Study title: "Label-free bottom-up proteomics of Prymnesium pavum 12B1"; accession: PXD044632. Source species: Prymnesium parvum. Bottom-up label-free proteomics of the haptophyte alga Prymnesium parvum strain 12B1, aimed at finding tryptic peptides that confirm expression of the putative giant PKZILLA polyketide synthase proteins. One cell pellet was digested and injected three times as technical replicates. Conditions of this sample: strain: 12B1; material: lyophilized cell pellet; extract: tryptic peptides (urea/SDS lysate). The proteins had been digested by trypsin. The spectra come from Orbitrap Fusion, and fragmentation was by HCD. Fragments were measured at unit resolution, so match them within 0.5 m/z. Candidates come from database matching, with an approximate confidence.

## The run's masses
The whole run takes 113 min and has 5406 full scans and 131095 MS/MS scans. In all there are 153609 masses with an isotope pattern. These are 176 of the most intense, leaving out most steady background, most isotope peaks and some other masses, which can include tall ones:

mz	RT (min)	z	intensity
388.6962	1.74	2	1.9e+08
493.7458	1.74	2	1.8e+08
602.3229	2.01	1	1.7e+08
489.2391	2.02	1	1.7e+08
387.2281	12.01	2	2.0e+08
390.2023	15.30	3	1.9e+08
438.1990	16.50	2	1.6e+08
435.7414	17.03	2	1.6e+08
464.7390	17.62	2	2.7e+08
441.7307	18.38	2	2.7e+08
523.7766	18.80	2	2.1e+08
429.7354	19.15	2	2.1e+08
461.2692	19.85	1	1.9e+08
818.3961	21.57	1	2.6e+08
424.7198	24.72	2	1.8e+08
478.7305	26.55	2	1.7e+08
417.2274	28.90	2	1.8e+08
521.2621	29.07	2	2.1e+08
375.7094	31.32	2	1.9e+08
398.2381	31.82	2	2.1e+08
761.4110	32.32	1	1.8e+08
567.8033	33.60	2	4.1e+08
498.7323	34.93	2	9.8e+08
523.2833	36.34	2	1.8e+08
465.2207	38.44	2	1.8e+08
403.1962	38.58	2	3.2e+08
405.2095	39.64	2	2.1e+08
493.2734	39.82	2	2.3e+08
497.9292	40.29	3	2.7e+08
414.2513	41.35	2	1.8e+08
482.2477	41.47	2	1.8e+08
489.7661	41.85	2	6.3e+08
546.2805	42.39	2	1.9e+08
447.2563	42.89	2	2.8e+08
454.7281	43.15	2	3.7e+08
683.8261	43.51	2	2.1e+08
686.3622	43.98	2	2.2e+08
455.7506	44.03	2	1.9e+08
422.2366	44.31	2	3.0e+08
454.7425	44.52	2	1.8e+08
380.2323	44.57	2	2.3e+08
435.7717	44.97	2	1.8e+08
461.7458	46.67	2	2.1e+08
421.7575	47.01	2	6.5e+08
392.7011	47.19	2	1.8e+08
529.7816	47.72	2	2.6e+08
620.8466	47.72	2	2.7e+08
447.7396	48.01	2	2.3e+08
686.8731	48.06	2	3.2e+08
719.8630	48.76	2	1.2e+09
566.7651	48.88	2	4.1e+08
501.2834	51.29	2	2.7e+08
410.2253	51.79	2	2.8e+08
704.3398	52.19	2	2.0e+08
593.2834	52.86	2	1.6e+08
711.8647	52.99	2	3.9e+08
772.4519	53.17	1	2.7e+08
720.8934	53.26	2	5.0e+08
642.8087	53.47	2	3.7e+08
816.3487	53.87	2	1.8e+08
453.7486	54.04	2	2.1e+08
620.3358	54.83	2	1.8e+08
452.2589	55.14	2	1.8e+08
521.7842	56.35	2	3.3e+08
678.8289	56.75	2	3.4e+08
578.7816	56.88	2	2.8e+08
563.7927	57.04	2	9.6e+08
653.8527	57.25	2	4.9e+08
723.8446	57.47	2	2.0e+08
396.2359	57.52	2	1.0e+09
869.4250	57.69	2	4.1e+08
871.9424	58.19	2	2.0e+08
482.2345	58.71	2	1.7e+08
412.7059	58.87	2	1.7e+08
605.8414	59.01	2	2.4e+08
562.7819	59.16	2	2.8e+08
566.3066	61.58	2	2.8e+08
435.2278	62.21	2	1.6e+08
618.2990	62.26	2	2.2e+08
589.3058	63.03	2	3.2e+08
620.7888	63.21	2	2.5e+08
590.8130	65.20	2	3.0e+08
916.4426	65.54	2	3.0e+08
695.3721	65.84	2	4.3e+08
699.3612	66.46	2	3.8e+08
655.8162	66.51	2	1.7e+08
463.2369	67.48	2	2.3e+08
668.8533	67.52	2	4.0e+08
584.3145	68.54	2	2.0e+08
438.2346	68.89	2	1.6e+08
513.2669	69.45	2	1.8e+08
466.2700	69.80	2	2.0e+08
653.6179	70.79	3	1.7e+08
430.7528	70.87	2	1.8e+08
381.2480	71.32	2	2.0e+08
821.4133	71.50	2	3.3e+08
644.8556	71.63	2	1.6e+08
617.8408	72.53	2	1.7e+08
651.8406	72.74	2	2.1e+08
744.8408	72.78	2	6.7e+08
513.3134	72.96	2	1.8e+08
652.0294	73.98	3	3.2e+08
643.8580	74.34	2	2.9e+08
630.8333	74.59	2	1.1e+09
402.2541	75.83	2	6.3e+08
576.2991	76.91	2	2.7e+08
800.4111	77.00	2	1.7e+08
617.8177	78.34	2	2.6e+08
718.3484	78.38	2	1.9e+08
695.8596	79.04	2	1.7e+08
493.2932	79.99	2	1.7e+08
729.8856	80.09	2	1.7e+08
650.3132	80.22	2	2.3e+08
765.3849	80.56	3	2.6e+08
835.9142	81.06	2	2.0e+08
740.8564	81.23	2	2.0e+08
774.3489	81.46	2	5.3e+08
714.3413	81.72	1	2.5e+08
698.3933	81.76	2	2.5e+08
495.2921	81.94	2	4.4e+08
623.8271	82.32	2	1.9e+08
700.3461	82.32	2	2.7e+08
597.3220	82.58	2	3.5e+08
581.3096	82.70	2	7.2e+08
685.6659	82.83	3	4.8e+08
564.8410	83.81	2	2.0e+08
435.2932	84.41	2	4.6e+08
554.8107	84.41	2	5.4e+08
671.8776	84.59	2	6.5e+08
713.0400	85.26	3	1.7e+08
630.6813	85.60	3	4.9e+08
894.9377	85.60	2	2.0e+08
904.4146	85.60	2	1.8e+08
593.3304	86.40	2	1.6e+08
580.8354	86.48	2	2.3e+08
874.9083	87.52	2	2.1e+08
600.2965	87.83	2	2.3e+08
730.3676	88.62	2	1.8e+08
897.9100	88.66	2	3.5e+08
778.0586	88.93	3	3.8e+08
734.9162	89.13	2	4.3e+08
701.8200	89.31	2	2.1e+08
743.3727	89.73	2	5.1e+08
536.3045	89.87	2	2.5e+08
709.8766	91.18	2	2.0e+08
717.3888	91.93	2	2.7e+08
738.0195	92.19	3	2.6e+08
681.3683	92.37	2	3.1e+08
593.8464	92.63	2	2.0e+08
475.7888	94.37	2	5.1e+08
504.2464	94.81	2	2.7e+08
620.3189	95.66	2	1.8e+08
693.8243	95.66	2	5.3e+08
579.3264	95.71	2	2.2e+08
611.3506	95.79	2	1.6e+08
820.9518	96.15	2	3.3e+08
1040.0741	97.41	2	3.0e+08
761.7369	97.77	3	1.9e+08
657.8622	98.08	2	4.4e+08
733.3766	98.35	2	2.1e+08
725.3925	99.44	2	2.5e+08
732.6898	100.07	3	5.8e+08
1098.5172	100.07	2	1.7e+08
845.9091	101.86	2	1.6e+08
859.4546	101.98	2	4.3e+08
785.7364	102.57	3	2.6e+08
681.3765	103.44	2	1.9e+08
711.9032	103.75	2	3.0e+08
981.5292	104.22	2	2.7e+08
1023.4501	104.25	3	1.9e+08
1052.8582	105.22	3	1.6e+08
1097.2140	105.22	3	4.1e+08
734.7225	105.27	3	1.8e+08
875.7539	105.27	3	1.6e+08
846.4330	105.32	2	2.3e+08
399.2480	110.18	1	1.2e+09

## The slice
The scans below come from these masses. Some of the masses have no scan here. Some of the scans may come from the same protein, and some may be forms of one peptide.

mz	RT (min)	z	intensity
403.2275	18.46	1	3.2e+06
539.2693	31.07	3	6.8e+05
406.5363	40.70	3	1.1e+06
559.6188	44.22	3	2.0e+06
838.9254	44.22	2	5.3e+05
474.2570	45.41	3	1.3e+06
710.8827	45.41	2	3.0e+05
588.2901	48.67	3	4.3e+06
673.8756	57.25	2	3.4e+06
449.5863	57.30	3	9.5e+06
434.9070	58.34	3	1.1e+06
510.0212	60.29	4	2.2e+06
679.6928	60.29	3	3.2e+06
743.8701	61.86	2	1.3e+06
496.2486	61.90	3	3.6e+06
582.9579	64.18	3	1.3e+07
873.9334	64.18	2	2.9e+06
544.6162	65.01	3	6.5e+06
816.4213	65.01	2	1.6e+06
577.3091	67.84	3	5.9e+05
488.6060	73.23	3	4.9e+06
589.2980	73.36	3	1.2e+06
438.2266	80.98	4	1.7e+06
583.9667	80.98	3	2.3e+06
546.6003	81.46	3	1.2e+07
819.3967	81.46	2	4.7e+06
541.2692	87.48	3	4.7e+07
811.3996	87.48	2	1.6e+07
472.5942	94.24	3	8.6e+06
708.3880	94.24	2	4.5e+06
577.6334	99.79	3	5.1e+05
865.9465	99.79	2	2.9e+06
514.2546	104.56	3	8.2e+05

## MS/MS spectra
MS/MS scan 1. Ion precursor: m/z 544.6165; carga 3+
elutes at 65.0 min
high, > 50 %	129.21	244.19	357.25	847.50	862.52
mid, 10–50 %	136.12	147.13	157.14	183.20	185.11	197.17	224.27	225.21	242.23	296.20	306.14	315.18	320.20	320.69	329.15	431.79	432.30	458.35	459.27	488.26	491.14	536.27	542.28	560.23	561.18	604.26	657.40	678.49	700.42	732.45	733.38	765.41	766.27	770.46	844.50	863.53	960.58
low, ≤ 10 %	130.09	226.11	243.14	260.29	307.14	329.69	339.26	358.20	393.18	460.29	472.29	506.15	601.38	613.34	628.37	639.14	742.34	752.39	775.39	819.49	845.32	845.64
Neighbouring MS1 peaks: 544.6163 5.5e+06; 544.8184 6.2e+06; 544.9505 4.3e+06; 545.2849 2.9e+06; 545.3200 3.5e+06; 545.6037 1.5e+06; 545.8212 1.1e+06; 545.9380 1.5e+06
Identified fragments:
- 147.13: y1 +K
- 260.29: y2 +L
- 357.25: y3 +P
- 458.35: y4 +T
- 678.49: y6 +GY
- 765.41: y7 +S
- 862.52: y8 +P
- 431.79: y8(2+)
- 488.26: y9(2+) +I
- 296.20: b3 +TGH
- 459.27: b4 +Y
- 560.23: b5 +T
- 657.40: b6 +P
- 329.15: b6(2+)
- 770.46: b7 +I
- 129.21: y1-H2O
- 242.23: y2-H2O
- 339.26: y3-H2O
- 844.50: y8-H2O
- 542.28: b5-H2O
- 752.39: b7-H2O
- 136.12: immonium Y
- 358.20: y3 iso1
- 561.18: b5 iso1
- 766.27: y7 iso1
- 845.32: y8-H2O iso1
- 863.53: y8 iso1
Rank 1: TGHYTPIPSGYTPLK (prob. 0.99)

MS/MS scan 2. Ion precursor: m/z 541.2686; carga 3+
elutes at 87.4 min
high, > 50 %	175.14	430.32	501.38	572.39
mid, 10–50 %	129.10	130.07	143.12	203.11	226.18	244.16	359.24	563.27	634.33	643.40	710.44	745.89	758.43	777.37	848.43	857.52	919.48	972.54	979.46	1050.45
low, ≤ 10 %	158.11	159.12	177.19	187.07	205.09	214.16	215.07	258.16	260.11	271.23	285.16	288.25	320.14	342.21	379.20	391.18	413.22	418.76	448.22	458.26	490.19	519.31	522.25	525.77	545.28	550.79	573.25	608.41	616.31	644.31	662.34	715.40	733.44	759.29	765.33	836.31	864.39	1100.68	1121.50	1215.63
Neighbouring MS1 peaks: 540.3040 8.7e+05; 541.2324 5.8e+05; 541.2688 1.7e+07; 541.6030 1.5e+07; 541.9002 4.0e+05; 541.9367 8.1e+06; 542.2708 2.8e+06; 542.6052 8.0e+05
Identified fragments:
- 175.14: y1 +R
- 288.25: y2 +L
- 359.24: y3 +A
- 430.32: y4 +A
- 501.38: y5 +A
- 572.39: y6 +A
- 643.40: y7 +A
- 758.43: y8 +D
- 857.52: y9 +V
- 972.54: y10 +D
- 1100.68: y11 +K
- 550.79: y11(2+)
- 1215.63: y12 +D
- 608.41: y12(2+)
- 710.44: y14(2+) +GF
- 745.89: y15(2+) +A
- 203.11: b2 +MA
- 260.11: b3 +G
- 522.25: b5 +FD
- 765.33: b7 +KD
- 864.39: b8 +V
- 979.46: b9 +D
- 490.19: b9(2+)
- 1050.45: b10 +A
- 525.77: b10(2+)
- 1121.50: b11 +A
- 158.11: y1-NH3
- 271.23: y2-NH3
- 342.21: y3-NH3
- 413.22: y4-NH3
- 715.40: b15-H2O(2+)
- 573.25: y6 iso1
- 644.31: y7 iso1
- 759.29: y8 iso1
Rank 1: MAGFDKDVDAAAAALR (prob. 0.99)

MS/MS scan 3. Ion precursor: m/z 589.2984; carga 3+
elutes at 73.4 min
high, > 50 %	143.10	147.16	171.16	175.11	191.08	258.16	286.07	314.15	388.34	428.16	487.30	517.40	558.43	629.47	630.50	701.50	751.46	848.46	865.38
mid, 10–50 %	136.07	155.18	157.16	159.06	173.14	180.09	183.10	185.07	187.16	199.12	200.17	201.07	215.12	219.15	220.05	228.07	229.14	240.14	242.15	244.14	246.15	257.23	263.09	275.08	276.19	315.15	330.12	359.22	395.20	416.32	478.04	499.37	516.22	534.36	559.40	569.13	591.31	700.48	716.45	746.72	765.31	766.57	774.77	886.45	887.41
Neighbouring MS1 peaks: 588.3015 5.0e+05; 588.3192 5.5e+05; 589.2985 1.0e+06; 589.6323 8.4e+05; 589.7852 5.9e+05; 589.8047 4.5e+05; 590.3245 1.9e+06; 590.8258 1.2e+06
Identified fragments:
- 147.16: y1 +K
- 416.32: y3 +LR
- 487.30: y4 +A
- 558.43: y5 +A
- 629.47: y6 +A
- 700.48: y7 +A
- 886.45: y9 +DA
- 774.77: y15(2+)
- 219.15: b2 +M[Oxidation]A
- 569.13: b11(2+)
- 191.08: a2
- 395.20: a4
- 258.16: b3-H2O or y8(3+)
- 559.40: y5 iso1
- 630.50: y6 iso1
Rank 1: M[Oxidation]AGFDKDVDAAAAALRK (prob. 0.99)

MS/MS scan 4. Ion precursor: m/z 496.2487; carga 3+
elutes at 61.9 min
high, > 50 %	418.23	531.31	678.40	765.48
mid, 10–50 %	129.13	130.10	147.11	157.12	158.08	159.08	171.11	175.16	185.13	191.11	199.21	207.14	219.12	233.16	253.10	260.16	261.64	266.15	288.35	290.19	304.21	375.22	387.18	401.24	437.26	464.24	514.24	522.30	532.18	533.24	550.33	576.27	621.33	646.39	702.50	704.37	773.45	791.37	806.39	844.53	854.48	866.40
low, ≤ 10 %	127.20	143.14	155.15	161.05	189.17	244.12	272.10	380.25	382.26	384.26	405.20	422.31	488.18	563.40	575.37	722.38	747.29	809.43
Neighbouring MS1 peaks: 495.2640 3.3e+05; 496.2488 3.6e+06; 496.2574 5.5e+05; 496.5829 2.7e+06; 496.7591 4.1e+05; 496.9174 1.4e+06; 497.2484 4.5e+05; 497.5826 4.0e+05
Identified fragments:
- 175.16: y1 +R
- 304.21: y2 +E
- 418.23: y3 +N
- 531.31: y4 +L
- 678.40: y5 +F
- 765.48: y6 +S
- 866.40: y7 +T
- 129.13: b2 +AG
- 266.15: b3 +H
- 380.25: b4 +N
- 437.26: b5 +G
- 219.12: b5(2+)
- 550.33: b6 +L
- 621.33: b7 +A
- 722.38: b8 +T
- 809.43: b9 +S
- 405.20: b9(2+)
- 157.12: y1-H2O
- 401.24: y3-NH3
- 747.29: y6-H2O
- 704.37: b8-H2O
- 791.37: b9-H2O
- 522.30: a6
- 532.18: y4 iso1
Rank 1: AGHNGLATSFLNER (prob. 0.99)

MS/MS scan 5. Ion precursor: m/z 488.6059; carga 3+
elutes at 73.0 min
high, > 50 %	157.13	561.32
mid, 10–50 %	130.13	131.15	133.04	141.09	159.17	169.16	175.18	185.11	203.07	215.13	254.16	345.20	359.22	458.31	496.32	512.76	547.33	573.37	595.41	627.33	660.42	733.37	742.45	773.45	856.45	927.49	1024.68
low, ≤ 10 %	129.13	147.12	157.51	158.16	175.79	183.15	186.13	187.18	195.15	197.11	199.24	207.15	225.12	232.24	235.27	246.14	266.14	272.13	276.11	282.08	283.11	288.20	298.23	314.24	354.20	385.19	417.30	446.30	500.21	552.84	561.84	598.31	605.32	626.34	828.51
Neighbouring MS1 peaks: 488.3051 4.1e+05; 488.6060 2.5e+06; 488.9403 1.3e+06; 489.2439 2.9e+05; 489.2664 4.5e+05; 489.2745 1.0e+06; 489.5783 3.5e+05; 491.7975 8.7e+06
Identified fragments:
- 175.18: y1 +R
- 288.20: y2 +L
- 359.22: y3 +A
- 496.32: y4 +H
- 595.41: y5 +V
- 298.23: y5(2+)
- 742.45: y6 +F
- 856.45: y7 +N
- 927.49: y8 +A
- 1024.68: y9 +P
- 512.76: y9(2+)
- 561.32: y10(2+) +P
- 185.11: b2 +AI
- 272.13: b3 +S
- 254.16: b3-H2O
- 157.13: a2 or y1-H2O
Rank 1: AISAPPANFVHALR (prob. 0.99)

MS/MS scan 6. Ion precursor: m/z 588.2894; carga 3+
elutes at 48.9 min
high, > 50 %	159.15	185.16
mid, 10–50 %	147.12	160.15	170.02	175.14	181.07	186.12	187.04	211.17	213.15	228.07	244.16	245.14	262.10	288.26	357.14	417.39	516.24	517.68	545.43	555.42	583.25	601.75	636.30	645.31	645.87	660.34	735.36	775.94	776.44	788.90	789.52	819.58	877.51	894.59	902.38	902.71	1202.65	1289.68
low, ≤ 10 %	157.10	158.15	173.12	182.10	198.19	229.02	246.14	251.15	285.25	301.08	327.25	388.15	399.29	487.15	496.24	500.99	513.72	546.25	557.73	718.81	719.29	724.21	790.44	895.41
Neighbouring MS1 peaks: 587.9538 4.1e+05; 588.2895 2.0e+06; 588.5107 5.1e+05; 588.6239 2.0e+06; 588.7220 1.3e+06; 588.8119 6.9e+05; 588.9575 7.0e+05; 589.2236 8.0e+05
Identified fragments:
- 175.14: y1 +R
- 288.26: y2 +L
- 417.39: y3 +E
- 545.43: y4 +K
- 660.34: y5 +D
- 789.52: y6 +E
- 902.38: y7 +I
- 516.24: y8(2+) +E
- 1202.65: y10 +GN
- 601.75: y10(2+)
- 1289.68: y11 +S
- 645.31: y11(2+)
- 718.81: y12(2+) +M[Oxidation]
- 775.94: y13(2+) +N
- 555.42: y14(3+) +L
- 213.15: b2 +VL
- 327.25: b3 +N
- 157.10: y1-H2O
- 399.29: y3-H2O
- 185.16: a2
- 790.44: y6 iso1
Rank 1: VLNM[Oxidation]SGNEIEDKELR (prob. 0.99)

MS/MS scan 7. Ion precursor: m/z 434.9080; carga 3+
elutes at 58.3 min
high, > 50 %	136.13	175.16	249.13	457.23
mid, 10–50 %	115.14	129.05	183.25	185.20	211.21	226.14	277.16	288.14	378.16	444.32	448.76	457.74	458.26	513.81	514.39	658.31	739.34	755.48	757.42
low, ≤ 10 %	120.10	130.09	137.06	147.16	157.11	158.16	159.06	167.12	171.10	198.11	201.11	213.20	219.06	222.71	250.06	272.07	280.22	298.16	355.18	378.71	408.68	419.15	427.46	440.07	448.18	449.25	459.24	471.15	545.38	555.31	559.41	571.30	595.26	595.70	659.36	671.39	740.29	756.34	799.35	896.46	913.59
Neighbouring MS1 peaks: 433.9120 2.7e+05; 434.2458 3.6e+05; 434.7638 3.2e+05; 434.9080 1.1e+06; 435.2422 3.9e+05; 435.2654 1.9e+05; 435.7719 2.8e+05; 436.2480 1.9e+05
Identified fragments:
- 175.16: y1 +R
- 444.32: y3 +LR
- 222.71: y3(2+)
- 559.41: y4 +D
- 280.22: y4(2+)
- 408.68: y6(2+) +QE
- 913.59: y7 +P
- 457.23: y7(2+)
- 513.81: y8(2+) +I
- 595.26: y9(2+) +Y
- 277.16: b2 +IY
- 896.46: y7-NH3
- 249.13: a2
- 136.13: immonium Y
Rank 1: IYIPQEDLRR (prob. 0.99)

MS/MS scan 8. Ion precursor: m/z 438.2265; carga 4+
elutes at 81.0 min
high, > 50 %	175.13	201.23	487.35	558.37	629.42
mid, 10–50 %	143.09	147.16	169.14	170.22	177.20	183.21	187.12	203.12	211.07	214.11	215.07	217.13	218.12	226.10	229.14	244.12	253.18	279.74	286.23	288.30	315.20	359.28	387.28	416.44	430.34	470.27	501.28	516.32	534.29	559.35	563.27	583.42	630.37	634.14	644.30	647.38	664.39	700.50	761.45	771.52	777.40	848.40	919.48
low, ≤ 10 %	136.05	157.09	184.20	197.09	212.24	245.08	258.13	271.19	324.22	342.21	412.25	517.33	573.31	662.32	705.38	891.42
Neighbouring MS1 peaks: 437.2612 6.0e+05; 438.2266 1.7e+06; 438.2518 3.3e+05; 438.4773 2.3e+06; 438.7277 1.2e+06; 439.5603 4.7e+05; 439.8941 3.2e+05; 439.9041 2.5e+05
Against scan 3, this peptide measures about 16.00 Da lighter. Shared peaks include scan 3's y1, y3, y4, y5, y6 and y7. Shifted by that mass: that scan's b2 to 203.12.
Identified fragments:
- 147.16: y1 +K
- 416.44: y3 +LR
- 487.35: y4 +A
- 558.37: y5 +A
- 279.74: y5(2+)
- 629.42: y6 +A
- 315.20: y6(2+)
- 700.50: y7 +A
- 771.52: y8 +A
- 203.12: b2 +MA
- 286.23: y2-NH3
- 175.13: a2
- 559.35: y5 iso1
- 630.37: y6 iso1
Rank 1: MAGFDKDVDAAAAALRK (prob. 0.99)

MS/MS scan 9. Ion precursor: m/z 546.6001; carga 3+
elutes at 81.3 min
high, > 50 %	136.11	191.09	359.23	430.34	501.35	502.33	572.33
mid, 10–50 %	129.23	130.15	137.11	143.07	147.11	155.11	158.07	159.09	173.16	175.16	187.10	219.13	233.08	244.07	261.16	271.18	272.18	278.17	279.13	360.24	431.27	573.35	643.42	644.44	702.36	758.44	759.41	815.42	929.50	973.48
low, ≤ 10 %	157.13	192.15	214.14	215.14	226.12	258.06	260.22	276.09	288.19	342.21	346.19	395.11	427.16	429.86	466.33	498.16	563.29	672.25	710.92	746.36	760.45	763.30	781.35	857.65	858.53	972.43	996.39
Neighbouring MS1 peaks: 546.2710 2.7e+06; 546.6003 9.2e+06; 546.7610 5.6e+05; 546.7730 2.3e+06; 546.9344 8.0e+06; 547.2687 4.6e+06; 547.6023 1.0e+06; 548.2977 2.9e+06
Compared with scan 2, this peptide measures about 15.99 Da heavier. Recurring here: that scan's y3, y4, y5, y6, y7, y8, y9 and y10. Moved by the same mass, divided by the ion's charge: scan 2's b2 to 219.13, b3 to 276.09, b7 to 781.35, b9(2+) to 498.16.
Identified fragments:
- 175.16: y1 +R
- 288.19: y2 +L
- 359.23: y3 +A
- 430.34: y4 +A
- 501.35: y5 +A
- 572.33: y6 +A
- 643.42: y7 +A
- 758.44: y8 +D
- 857.65: y9 +V
- 972.43: y10 +D
- 219.13: b2 +M[Oxidation]A
- 276.09: b3 +G
- 781.35: b7
- 498.16: b9(2+) +VD
- 157.13: y1-H2O
- 271.18: y2-NH3
- 342.21: y3-NH3
- 258.06: b3-H2O
- 763.30: b7-H2O
- 191.09: a2
- 395.11: a4
- 360.24: y3 iso1
- 431.27: y4 iso1
Rank 1: M[Oxidation]AGFDKDVDAAAAALR (prob. 0.99)

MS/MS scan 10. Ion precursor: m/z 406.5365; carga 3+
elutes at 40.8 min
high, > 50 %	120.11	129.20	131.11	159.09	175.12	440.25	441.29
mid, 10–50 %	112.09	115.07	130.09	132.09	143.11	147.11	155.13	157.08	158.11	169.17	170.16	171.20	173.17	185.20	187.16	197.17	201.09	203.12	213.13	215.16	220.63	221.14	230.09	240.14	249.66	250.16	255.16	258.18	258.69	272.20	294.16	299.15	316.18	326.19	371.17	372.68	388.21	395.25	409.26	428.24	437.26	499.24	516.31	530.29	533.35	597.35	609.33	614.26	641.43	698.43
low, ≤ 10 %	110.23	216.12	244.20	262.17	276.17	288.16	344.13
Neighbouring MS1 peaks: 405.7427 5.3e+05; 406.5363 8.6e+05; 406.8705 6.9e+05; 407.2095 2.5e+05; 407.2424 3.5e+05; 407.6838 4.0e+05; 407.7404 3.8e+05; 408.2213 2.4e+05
Identified fragments:
- 175.12: y1 +R
- 388.21: y3 +GR
- 516.31: y4 +Q
- 258.69: y4(2+)
- 316.18: y5(2+) +D
- 372.68: y6(2+) +I
- 437.26: y7(2+) +E
- 530.29: y8(2+) +W
- 294.16: b5(2+)
- 131.11: a2
Rank 1: SAWEIDQGRR (prob. 0.99)

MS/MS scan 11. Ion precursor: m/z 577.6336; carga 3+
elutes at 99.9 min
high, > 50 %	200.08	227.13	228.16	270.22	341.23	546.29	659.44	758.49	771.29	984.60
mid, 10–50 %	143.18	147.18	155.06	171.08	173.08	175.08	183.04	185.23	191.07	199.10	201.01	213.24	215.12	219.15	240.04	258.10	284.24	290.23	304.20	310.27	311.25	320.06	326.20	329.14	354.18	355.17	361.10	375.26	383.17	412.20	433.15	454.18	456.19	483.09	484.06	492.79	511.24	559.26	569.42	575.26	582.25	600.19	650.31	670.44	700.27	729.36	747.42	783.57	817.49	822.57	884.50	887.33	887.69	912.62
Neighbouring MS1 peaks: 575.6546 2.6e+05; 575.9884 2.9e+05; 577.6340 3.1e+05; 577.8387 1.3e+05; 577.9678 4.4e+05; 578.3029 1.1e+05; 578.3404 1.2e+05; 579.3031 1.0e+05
Identified fragments:
- 175.08: y1 +R
- 304.20: y2 +E
- 433.15: y3 +E
- 546.29: y4 +I
- 659.44: y5 +I
- 758.49: y6 +V
- 984.60: y8 +PE
- 492.79: y8(2+)
- 258.10: b2 +EQ
- 329.14: b3 +A
- 747.42: b7
- 511.24: b5-H2O
- 729.36: b7-H2O
Rank 1: EQAVTAFPEVIIEER (prob. 0.99)

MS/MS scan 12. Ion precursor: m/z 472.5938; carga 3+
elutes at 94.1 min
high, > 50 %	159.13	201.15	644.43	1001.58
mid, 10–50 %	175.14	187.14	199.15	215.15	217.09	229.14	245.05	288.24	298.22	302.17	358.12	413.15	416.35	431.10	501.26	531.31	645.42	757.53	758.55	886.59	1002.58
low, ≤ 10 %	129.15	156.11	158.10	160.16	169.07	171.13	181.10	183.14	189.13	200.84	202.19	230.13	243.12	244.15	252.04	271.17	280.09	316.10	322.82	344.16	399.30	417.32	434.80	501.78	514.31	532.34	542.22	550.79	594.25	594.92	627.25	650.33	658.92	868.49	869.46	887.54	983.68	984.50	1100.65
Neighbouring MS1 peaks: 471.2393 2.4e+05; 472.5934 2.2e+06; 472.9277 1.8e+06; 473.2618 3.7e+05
Identified fragments:
- 175.14: y1 +R
- 288.24: y2 +L
- 416.35: y3 +K
- 531.31: y4 +D
- 644.43: y5 +I
- 322.82: y5(2+)
- 757.53: y6 +L
- 886.59: y7 +E
- 1001.58: y8 +D
- 1100.65: y9 +V
- 550.79: y9(2+)
- 594.25: y10(2+) +S
- 658.92: y11(2+) +E
- 229.14: b2 +VE
- 316.10: b3 +S
- 158.10: y1-NH3
- 271.17: y2-NH3
- 399.30: y3-NH3
- 514.31: y4-NH3
- 298.22: b3-H2O
- 201.15: a2
- 417.32: y3 iso1
- 532.34: y4 iso1
- 645.42: y5 iso1
- 758.55: y6 iso1
- 887.54: y7 iso1
- 1002.58: y8 iso1
Rank 1: VESVDELIDKLR (prob. 0.99)

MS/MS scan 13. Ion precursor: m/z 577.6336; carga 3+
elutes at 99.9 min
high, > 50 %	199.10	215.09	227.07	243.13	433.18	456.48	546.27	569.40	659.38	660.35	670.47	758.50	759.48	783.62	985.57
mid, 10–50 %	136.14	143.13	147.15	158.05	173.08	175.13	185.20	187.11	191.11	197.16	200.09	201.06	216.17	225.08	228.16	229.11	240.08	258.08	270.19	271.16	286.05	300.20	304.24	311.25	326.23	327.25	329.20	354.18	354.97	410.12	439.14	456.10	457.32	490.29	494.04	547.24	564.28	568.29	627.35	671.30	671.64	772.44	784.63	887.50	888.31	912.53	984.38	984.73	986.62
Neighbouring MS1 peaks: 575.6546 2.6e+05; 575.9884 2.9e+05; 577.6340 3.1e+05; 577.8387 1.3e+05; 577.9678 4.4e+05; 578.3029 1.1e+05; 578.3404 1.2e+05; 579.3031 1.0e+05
The same precursor as scan 11 and at about the same time. Recurring here: that scan's b2, b3, y1, y2, y3, y4, y5 and y6.
Identified fragments:
- 175.13: y1 +R
- 304.24: y2 +E
- 433.18: y3 +E
- 546.27: y4 +I
- 659.38: y5 +I
- 758.50: y6 +V
- 887.50: y7 +E
- 258.08: b2 +EQ
- 329.20: b3 +A
- 240.08: b2-H2O
- 410.12: b4-H2O
- 547.24: y4 iso1
- 660.35: y5 iso1
- 888.31: y7 iso1
Rank 1: EQAVTAFPEVIIEER (prob. 0.99)

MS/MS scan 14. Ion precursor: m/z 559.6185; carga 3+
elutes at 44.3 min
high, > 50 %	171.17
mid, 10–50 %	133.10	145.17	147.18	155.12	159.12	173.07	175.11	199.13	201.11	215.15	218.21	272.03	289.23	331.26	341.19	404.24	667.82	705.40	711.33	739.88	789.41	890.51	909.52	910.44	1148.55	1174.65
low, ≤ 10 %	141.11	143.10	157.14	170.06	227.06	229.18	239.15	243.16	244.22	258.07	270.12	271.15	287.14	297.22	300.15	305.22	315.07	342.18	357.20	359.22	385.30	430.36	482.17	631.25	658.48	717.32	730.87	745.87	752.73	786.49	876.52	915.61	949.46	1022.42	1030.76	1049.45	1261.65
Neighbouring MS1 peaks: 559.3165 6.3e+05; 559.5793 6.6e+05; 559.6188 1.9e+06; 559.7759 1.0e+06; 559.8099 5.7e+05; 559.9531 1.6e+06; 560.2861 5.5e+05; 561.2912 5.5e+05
Identified fragments:
- 147.18: y1 +K
- 218.21: y2 +A
- 331.26: y3 +L
- 430.36: y4 +V
- 658.48: y6 +VE
- 786.49: y7 +K
- 915.61: y8 +E
- 1030.76: y9 +D
- 1174.65: y11 +GS
- 667.82: y12(2+) +C[Carbamidomethyl]
- 711.33: y13(2+) +S
- 739.88: y14(2+) +G
- 789.41: y15(2+) +V
- 199.13: b2 +VV
- 201.11: y2-NH3
- 239.15: b3-NH3
- 171.17: a2
Rank 1: VVGSC[Carbamidomethyl]GSDEKVEVLAK (prob. 0.99)

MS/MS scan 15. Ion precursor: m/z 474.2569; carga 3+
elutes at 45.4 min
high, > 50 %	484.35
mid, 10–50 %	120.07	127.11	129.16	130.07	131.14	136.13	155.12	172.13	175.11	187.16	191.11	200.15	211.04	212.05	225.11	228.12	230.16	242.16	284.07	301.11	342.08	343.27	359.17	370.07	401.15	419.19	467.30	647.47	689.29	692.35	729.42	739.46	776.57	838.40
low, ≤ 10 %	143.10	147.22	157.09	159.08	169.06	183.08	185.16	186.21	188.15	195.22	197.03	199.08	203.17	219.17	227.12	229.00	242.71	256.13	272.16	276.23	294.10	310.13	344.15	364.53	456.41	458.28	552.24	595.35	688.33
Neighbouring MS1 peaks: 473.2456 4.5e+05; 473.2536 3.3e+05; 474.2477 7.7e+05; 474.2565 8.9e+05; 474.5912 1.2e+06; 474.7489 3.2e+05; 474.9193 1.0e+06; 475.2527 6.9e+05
Identified fragments:
- 175.11: y1 +R
- 359.17: y3 +PS
- 458.28: y4 +V
- 595.35: y5 +H
- 838.40: y8 +VGS
- 242.16: b2 +LQ
- 157.09: y1-H2O
- 225.11: b2-NH3
- 370.07: y7(2+) or b7(2+)
- 739.46: b7 or y7
Rank 1: LQNLNVGSHVPSR (prob. 0.99)

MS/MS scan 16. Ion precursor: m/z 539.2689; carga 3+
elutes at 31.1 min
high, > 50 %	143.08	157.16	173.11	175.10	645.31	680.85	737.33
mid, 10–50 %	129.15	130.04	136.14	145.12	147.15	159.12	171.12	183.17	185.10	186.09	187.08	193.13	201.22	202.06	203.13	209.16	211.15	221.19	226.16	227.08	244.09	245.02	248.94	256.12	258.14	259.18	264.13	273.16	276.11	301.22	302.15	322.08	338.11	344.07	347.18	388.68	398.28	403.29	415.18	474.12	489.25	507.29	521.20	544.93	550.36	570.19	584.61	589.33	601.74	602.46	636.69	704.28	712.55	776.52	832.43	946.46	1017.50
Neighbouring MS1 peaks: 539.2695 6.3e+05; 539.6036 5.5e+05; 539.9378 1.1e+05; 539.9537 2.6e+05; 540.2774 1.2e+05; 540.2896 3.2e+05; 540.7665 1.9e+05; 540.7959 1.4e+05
Identified fragments:
- 175.10: y1 +R
- 403.29: y3 +ID
- 589.33: y5 +DA
- 704.28: y6 +D
- 832.43: y7 +K
- 946.46: y8 +N
- 1017.50: y9 +A
- 544.93: y10(2+) +A
- 601.74: y11(2+) +N
- 645.31: y12(2+) +S
- 680.85: y13(2+) +A
- 737.33: y14(2+) +L
- 143.08: b2 +AA
- 256.12: b3 +L
- 157.16: y1-H2O
- 273.16: y2-NH3
- 712.55: b15-H2O(2+)
- 474.12: y8(2+) or y4
Rank 1: AALASNAANKDDAIDR (prob. 0.99)

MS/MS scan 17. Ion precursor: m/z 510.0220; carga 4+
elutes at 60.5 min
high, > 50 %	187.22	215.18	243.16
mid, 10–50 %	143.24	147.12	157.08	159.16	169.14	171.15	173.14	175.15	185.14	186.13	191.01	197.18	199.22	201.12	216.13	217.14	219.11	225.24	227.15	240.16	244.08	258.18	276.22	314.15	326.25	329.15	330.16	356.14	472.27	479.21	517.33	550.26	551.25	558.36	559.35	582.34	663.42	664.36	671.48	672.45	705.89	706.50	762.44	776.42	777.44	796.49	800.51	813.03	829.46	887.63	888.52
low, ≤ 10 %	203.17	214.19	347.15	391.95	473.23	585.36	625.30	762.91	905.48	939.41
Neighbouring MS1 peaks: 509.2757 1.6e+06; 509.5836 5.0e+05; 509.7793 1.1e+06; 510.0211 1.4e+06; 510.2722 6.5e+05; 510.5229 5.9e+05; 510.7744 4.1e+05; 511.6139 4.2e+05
Identified fragments:
- 147.12: y1 +K
- 276.22: y2 +E
- 472.27: y4 +PV
- 585.36: y5 +L
- 829.46: y7 +PF
- 705.89: y12(2+)
- 762.44: y13(2+) +L
- 813.03: y14(2+) +T
- 243.16: b3 +GGQ
- 314.15: b4 +A
- 215.18: a3
- 473.23: y4 iso1
Rank 1: GGQAVTLSNDHKPFLPVEK (prob. 0.99)

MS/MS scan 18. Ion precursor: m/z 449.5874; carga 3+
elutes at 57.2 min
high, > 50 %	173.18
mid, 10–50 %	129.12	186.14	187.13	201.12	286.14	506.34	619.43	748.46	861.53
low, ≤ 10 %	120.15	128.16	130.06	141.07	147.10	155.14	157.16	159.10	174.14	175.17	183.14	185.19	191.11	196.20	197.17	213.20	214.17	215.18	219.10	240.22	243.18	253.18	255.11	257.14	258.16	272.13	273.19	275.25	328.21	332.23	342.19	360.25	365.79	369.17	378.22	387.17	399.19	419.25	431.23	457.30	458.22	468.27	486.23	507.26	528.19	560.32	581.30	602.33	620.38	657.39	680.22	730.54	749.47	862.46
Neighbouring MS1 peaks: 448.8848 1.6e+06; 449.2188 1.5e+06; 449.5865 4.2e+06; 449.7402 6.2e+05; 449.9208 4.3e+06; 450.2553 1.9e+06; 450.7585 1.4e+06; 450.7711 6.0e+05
Identified fragments:
- 147.10: y1 +K
- 275.25: y2 +K
- 332.23: y3 +G
- 419.25: y4 +S
- 506.34: y5 +S
- 619.43: y6 +I
- 748.46: y7 +E
- 861.53: y8 +I
- 201.12: b2 +TV
- 272.13: b3 +A
- 387.17: b4 +D
- 486.23: b5 +V
- 129.12: y1-H2O
- 258.16: y2-NH3
- 183.14: b2-H2O
- 369.17: b4-H2O
- 468.27: b5-H2O
- 581.30: b6-H2O
- 173.18: a2
- 507.26: y5 iso1
- 620.38: y6 iso1
- 749.47: y7 iso1
- 862.46: y8 iso1
Rank 1: TVADVIEISSGKK (prob. 0.99)

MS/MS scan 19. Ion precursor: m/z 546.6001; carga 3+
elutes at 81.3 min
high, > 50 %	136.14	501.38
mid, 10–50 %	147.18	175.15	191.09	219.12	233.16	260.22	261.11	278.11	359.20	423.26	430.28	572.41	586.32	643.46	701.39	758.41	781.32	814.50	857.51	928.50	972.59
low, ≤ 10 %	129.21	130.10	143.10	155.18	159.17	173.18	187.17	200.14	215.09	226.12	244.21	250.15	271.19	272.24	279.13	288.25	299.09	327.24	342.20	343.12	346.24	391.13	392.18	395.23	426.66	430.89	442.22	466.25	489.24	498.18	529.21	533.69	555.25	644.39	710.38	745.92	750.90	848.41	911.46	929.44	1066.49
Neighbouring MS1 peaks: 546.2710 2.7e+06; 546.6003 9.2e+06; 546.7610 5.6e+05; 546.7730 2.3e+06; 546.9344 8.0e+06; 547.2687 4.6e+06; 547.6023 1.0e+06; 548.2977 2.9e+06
The same precursor as scan 9 and at about the same time. Recurring here: that scan's y3, y4, y5, y6, y7, y8, y9 and y10.
Identified fragments:
- 175.15: y1 +R
- 288.25: y2 +L
- 359.20: y3 +A
- 430.28: y4 +A
- 501.38: y5 +A
- 572.41: y6 +A
- 643.46: y7 +A
- 758.41: y8 +D
- 857.51: y9 +V
- 972.59: y10 +D
- 710.38: y14(2+)
- 745.92: y15(2+) +A
- 219.12: b2 +M[Oxidation]A
- 423.26: b4 +GF
- 781.32: b7 +DKD
- 1066.49: b10 +VDA
- 533.69: b10(2+)
- 271.19: y2-NH3
- 342.20: y3-NH3
- 701.39: y14-H2O(2+)
- 489.24: b9-H2O(2+)
- 191.09: a2
- 395.23: a4
- 644.39: y7 iso1
Rank 1: M[Oxidation]AGFDKDVDAAAAALR (prob. 0.99)

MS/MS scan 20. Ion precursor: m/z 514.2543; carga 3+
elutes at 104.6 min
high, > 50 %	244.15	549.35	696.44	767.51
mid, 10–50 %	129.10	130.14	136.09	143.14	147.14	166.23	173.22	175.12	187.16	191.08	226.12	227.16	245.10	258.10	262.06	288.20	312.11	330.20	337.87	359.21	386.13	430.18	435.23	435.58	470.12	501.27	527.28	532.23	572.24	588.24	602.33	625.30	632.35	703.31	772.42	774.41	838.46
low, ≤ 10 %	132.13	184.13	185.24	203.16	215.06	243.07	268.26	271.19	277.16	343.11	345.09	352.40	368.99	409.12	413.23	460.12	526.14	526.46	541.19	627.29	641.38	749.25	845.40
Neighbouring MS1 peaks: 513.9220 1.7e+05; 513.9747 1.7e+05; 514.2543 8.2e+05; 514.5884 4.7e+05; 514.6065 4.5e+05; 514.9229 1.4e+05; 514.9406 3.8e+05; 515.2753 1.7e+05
Identified fragments:
- 175.12: y1 +R
- 288.20: y2 +L
- 435.23: y3 +F
- 549.35: y4 +N
- 696.44: y5 +F
- 767.51: y6 +A
- 838.46: y7 +A
- 244.15: b2 +DK
- 359.21: b3 +D
- 430.18: b4 +A
- 501.27: b5 +A
- 632.35: b6 +M
- 703.31: b7 +A
- 352.40: b7(2+)
- 774.41: b8 +A
- 845.40: b9 +A
- 627.29: b12(2+) +FNF
- 271.19: y2-NH3
- 226.12: b2-H2O
- 413.23: b4-NH3
Rank 1: DKDAAMAAAFNFLR (prob. 0.99)

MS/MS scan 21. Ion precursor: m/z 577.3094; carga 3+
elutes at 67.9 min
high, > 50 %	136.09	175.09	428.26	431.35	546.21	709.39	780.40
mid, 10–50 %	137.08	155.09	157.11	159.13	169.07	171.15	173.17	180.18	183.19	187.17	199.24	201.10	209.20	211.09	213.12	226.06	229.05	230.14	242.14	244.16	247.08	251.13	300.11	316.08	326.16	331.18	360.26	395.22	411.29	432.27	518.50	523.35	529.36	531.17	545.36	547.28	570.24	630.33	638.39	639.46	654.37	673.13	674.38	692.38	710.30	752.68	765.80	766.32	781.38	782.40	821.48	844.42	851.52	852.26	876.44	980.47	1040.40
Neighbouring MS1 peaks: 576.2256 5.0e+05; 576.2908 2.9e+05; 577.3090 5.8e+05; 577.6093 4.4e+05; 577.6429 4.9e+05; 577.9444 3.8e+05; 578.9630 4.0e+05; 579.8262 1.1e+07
Identified fragments:
- 175.09: y1 +R
- 360.26: y3 +GQ
- 431.35: y4 +A
- 546.21: y5 +D
- 709.39: y6 +Y
- 780.40: y7 +A
- 851.52: y8 +A
- 230.14: b2 +TK
- 428.26: b4 +PT
- 638.39: b6 +PL
- 157.11: y1-H2O
- 213.12: b2-NH3
- 411.29: b4-NH3
- 136.09: immonium Y
- 432.27: y4 iso1
- 781.38: y7 iso1
Rank 1: TKPTPLLQAAYDAGQR (prob. 0.99)

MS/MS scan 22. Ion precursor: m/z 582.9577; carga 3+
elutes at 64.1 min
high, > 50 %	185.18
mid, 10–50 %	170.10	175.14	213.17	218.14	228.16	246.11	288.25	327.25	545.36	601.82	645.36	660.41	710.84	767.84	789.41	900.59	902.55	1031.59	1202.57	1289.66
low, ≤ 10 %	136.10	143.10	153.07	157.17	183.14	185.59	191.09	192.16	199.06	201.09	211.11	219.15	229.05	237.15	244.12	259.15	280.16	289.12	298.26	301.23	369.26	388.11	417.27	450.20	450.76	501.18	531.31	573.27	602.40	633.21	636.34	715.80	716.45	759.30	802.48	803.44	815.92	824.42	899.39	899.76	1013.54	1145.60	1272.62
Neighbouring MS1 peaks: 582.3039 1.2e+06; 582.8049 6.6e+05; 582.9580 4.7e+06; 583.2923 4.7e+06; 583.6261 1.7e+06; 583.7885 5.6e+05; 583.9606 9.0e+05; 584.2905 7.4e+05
Relative to scan 6, the neutral mass is about 16.00 Da lighter. Shared peaks include scan 6's y2, y3, y4, y5, y6, y7, y11 and y11(2+). Moved by the same mass, divided by the ion's charge: scan 6's y12(2+) to 710.84, y13(2+) to 767.84.
Identified fragments:
- 175.14: y1 +R
- 288.25: y2 +L
- 417.27: y3 +E
- 545.36: y4 +K
- 660.41: y5 +D
- 789.41: y6 +E
- 902.55: y7 +I
- 1031.59: y8 +E
- 1145.60: y9 +N
- 573.27: y9(2+)
- 1289.66: y11 +SG
- 645.36: y11(2+)
- 710.84: y12(2+) +M
- 767.84: y13(2+) +N
- 824.42: y14(2+) +L
- 213.17: b2 +VL
- 327.25: b3 +N
- 602.40: b6 +MSG
- 716.45: b7 +N
- 157.17: y1-H2O
- 1013.54: y8-H2O
- 1272.62: y11-NH3
- 636.34: y11-H2O(2+)
- 185.18: a2
- 601.82: y10(2+) or b11(2+)
- 1202.57: b11 or y10
Rank 1: VLNMSGNEIEDKELR (prob. 0.99)

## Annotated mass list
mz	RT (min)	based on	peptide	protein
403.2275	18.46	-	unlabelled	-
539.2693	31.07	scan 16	AALASNAANKDDAIDR	Plasma membrane ATPase (A0AB34IDV0)
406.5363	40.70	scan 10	SAWEIDQGRR	Medium-chain specific acyl-CoA dehydrogenase, mitochondrial (A0AB34J0A0)
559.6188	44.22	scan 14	VVGSC[Carbamidomethyl]GSDEKVEVLAK	Enoyl reductase (ER) domain-containing protein (A0AB34K769)
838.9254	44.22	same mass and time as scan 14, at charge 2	VVGSC[Carbamidomethyl]GSDEKVEVLAK	Enoyl reductase (ER) domain-containing protein (A0AB34K769)
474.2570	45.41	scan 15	LQNLNVGSHVPSR	Glycosyltransferase family 28 N-terminal domain-containing protein (A0AB34JL93)
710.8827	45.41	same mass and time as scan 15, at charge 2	LQNLNVGSHVPSR	Glycosyltransferase family 28 N-terminal domain-containing protein (A0AB34JL93)
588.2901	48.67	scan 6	VLNM[Oxidation]SGNEIEDKELR	Uncharacterized protein (A0AB34J6S8)
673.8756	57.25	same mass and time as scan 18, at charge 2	TVADVIEISSGKK	Plasma membrane ATPase (A0AB34IDV0)
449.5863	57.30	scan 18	TVADVIEISSGKK	Plasma membrane ATPase (A0AB34IDV0)
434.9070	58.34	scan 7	IYIPQEDLRR	PSY
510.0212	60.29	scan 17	GGQAVTLSNDHKPFLPVEK	PPM-type phosphatase domain-containing protein (A0AB34K2U0)
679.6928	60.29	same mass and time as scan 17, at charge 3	GGQAVTLSNDHKPFLPVEK	PPM-type phosphatase domain-containing protein (A0AB34K2U0)
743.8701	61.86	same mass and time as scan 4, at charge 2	AGHNGLATSFLNER	RNA helicase (A0AB34JYU7)
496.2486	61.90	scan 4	AGHNGLATSFLNER	RNA helicase (A0AB34JYU7)
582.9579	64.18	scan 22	VLNMSGNEIEDKELR	Uncharacterized protein (A0AB34J6S8)
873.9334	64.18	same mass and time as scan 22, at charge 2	VLNMSGNEIEDKELR	Uncharacterized protein (A0AB34J6S8)
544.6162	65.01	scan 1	TGHYTPIPSGYTPLK	Uncharacterized protein (A0AB34K166)
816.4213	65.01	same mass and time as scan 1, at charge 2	TGHYTPIPSGYTPLK	Uncharacterized protein (A0AB34K166)
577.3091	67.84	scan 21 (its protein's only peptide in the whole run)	TKPTPLLQAAYDAGQR	Pyridoxal phosphate homeostasis protein (A0AB34KBV9) (rests on one peptide)
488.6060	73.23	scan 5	AISAPPANFVHALR	Elongation factor 1-beta (A0AB34K8Q3)
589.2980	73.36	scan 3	M[Oxidation]AGFDKDVDAAAAALRK	Plasma membrane ATPase (A0AB34IDV0)
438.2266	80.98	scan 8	MAGFDKDVDAAAAALRK	Plasma membrane ATPase (A0AB34IDV0)
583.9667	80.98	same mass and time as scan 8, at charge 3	MAGFDKDVDAAAAALRK	Plasma membrane ATPase (A0AB34IDV0)
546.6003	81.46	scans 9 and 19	M[Oxidation]AGFDKDVDAAAAALR	Plasma membrane ATPase (A0AB34IDV0)
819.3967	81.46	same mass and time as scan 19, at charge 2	M[Oxidation]AGFDKDVDAAAAALR	Plasma membrane ATPase (A0AB34IDV0)
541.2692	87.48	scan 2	MAGFDKDVDAAAAALR	Plasma membrane ATPase (A0AB34IDV0)
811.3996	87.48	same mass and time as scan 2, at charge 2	MAGFDKDVDAAAAALR	Plasma membrane ATPase (A0AB34IDV0)
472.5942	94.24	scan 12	VESVDELIDKLR	Electron transfer flavoprotein subunit beta (A0AB34K805)
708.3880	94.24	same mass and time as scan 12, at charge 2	VESVDELIDKLR	Electron transfer flavoprotein subunit beta (A0AB34K805)
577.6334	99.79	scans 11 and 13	EQAVTAFPEVIIEER	PPM-type phosphatase domain-containing protein (A0AB34K2U0)
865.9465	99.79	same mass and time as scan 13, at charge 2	EQAVTAFPEVIIEER	PPM-type phosphatase domain-containing protein (A0AB34K2U0)
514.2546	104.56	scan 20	DKDAAMAAAFNFLR	Elongation factor 1-beta (A0AB34K8Q3)

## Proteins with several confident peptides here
- Scans 2, 3, 8, 9, 16, 18 and 19: 4 peptides of Plasma membrane ATPase (AB1Y20_014485, A0AB34IDV0). These scans cover residues 351-366, 375-391 and 408-420 of its 885 residues.
- Scans 5 and 20: 2 peptides of Elongation factor 1-beta (AB1Y20_000683, A0AB34K8Q3). These scans cover residues 35-48 and 284-297 of its 326 residues.
- Scans 11, 13 and 17: 2 peptides of PPM-type phosphatase domain-containing protein (AB1Y20_010151, A0AB34K2U0). These scans cover residues 156-174 and 214-228 of its 331 residues.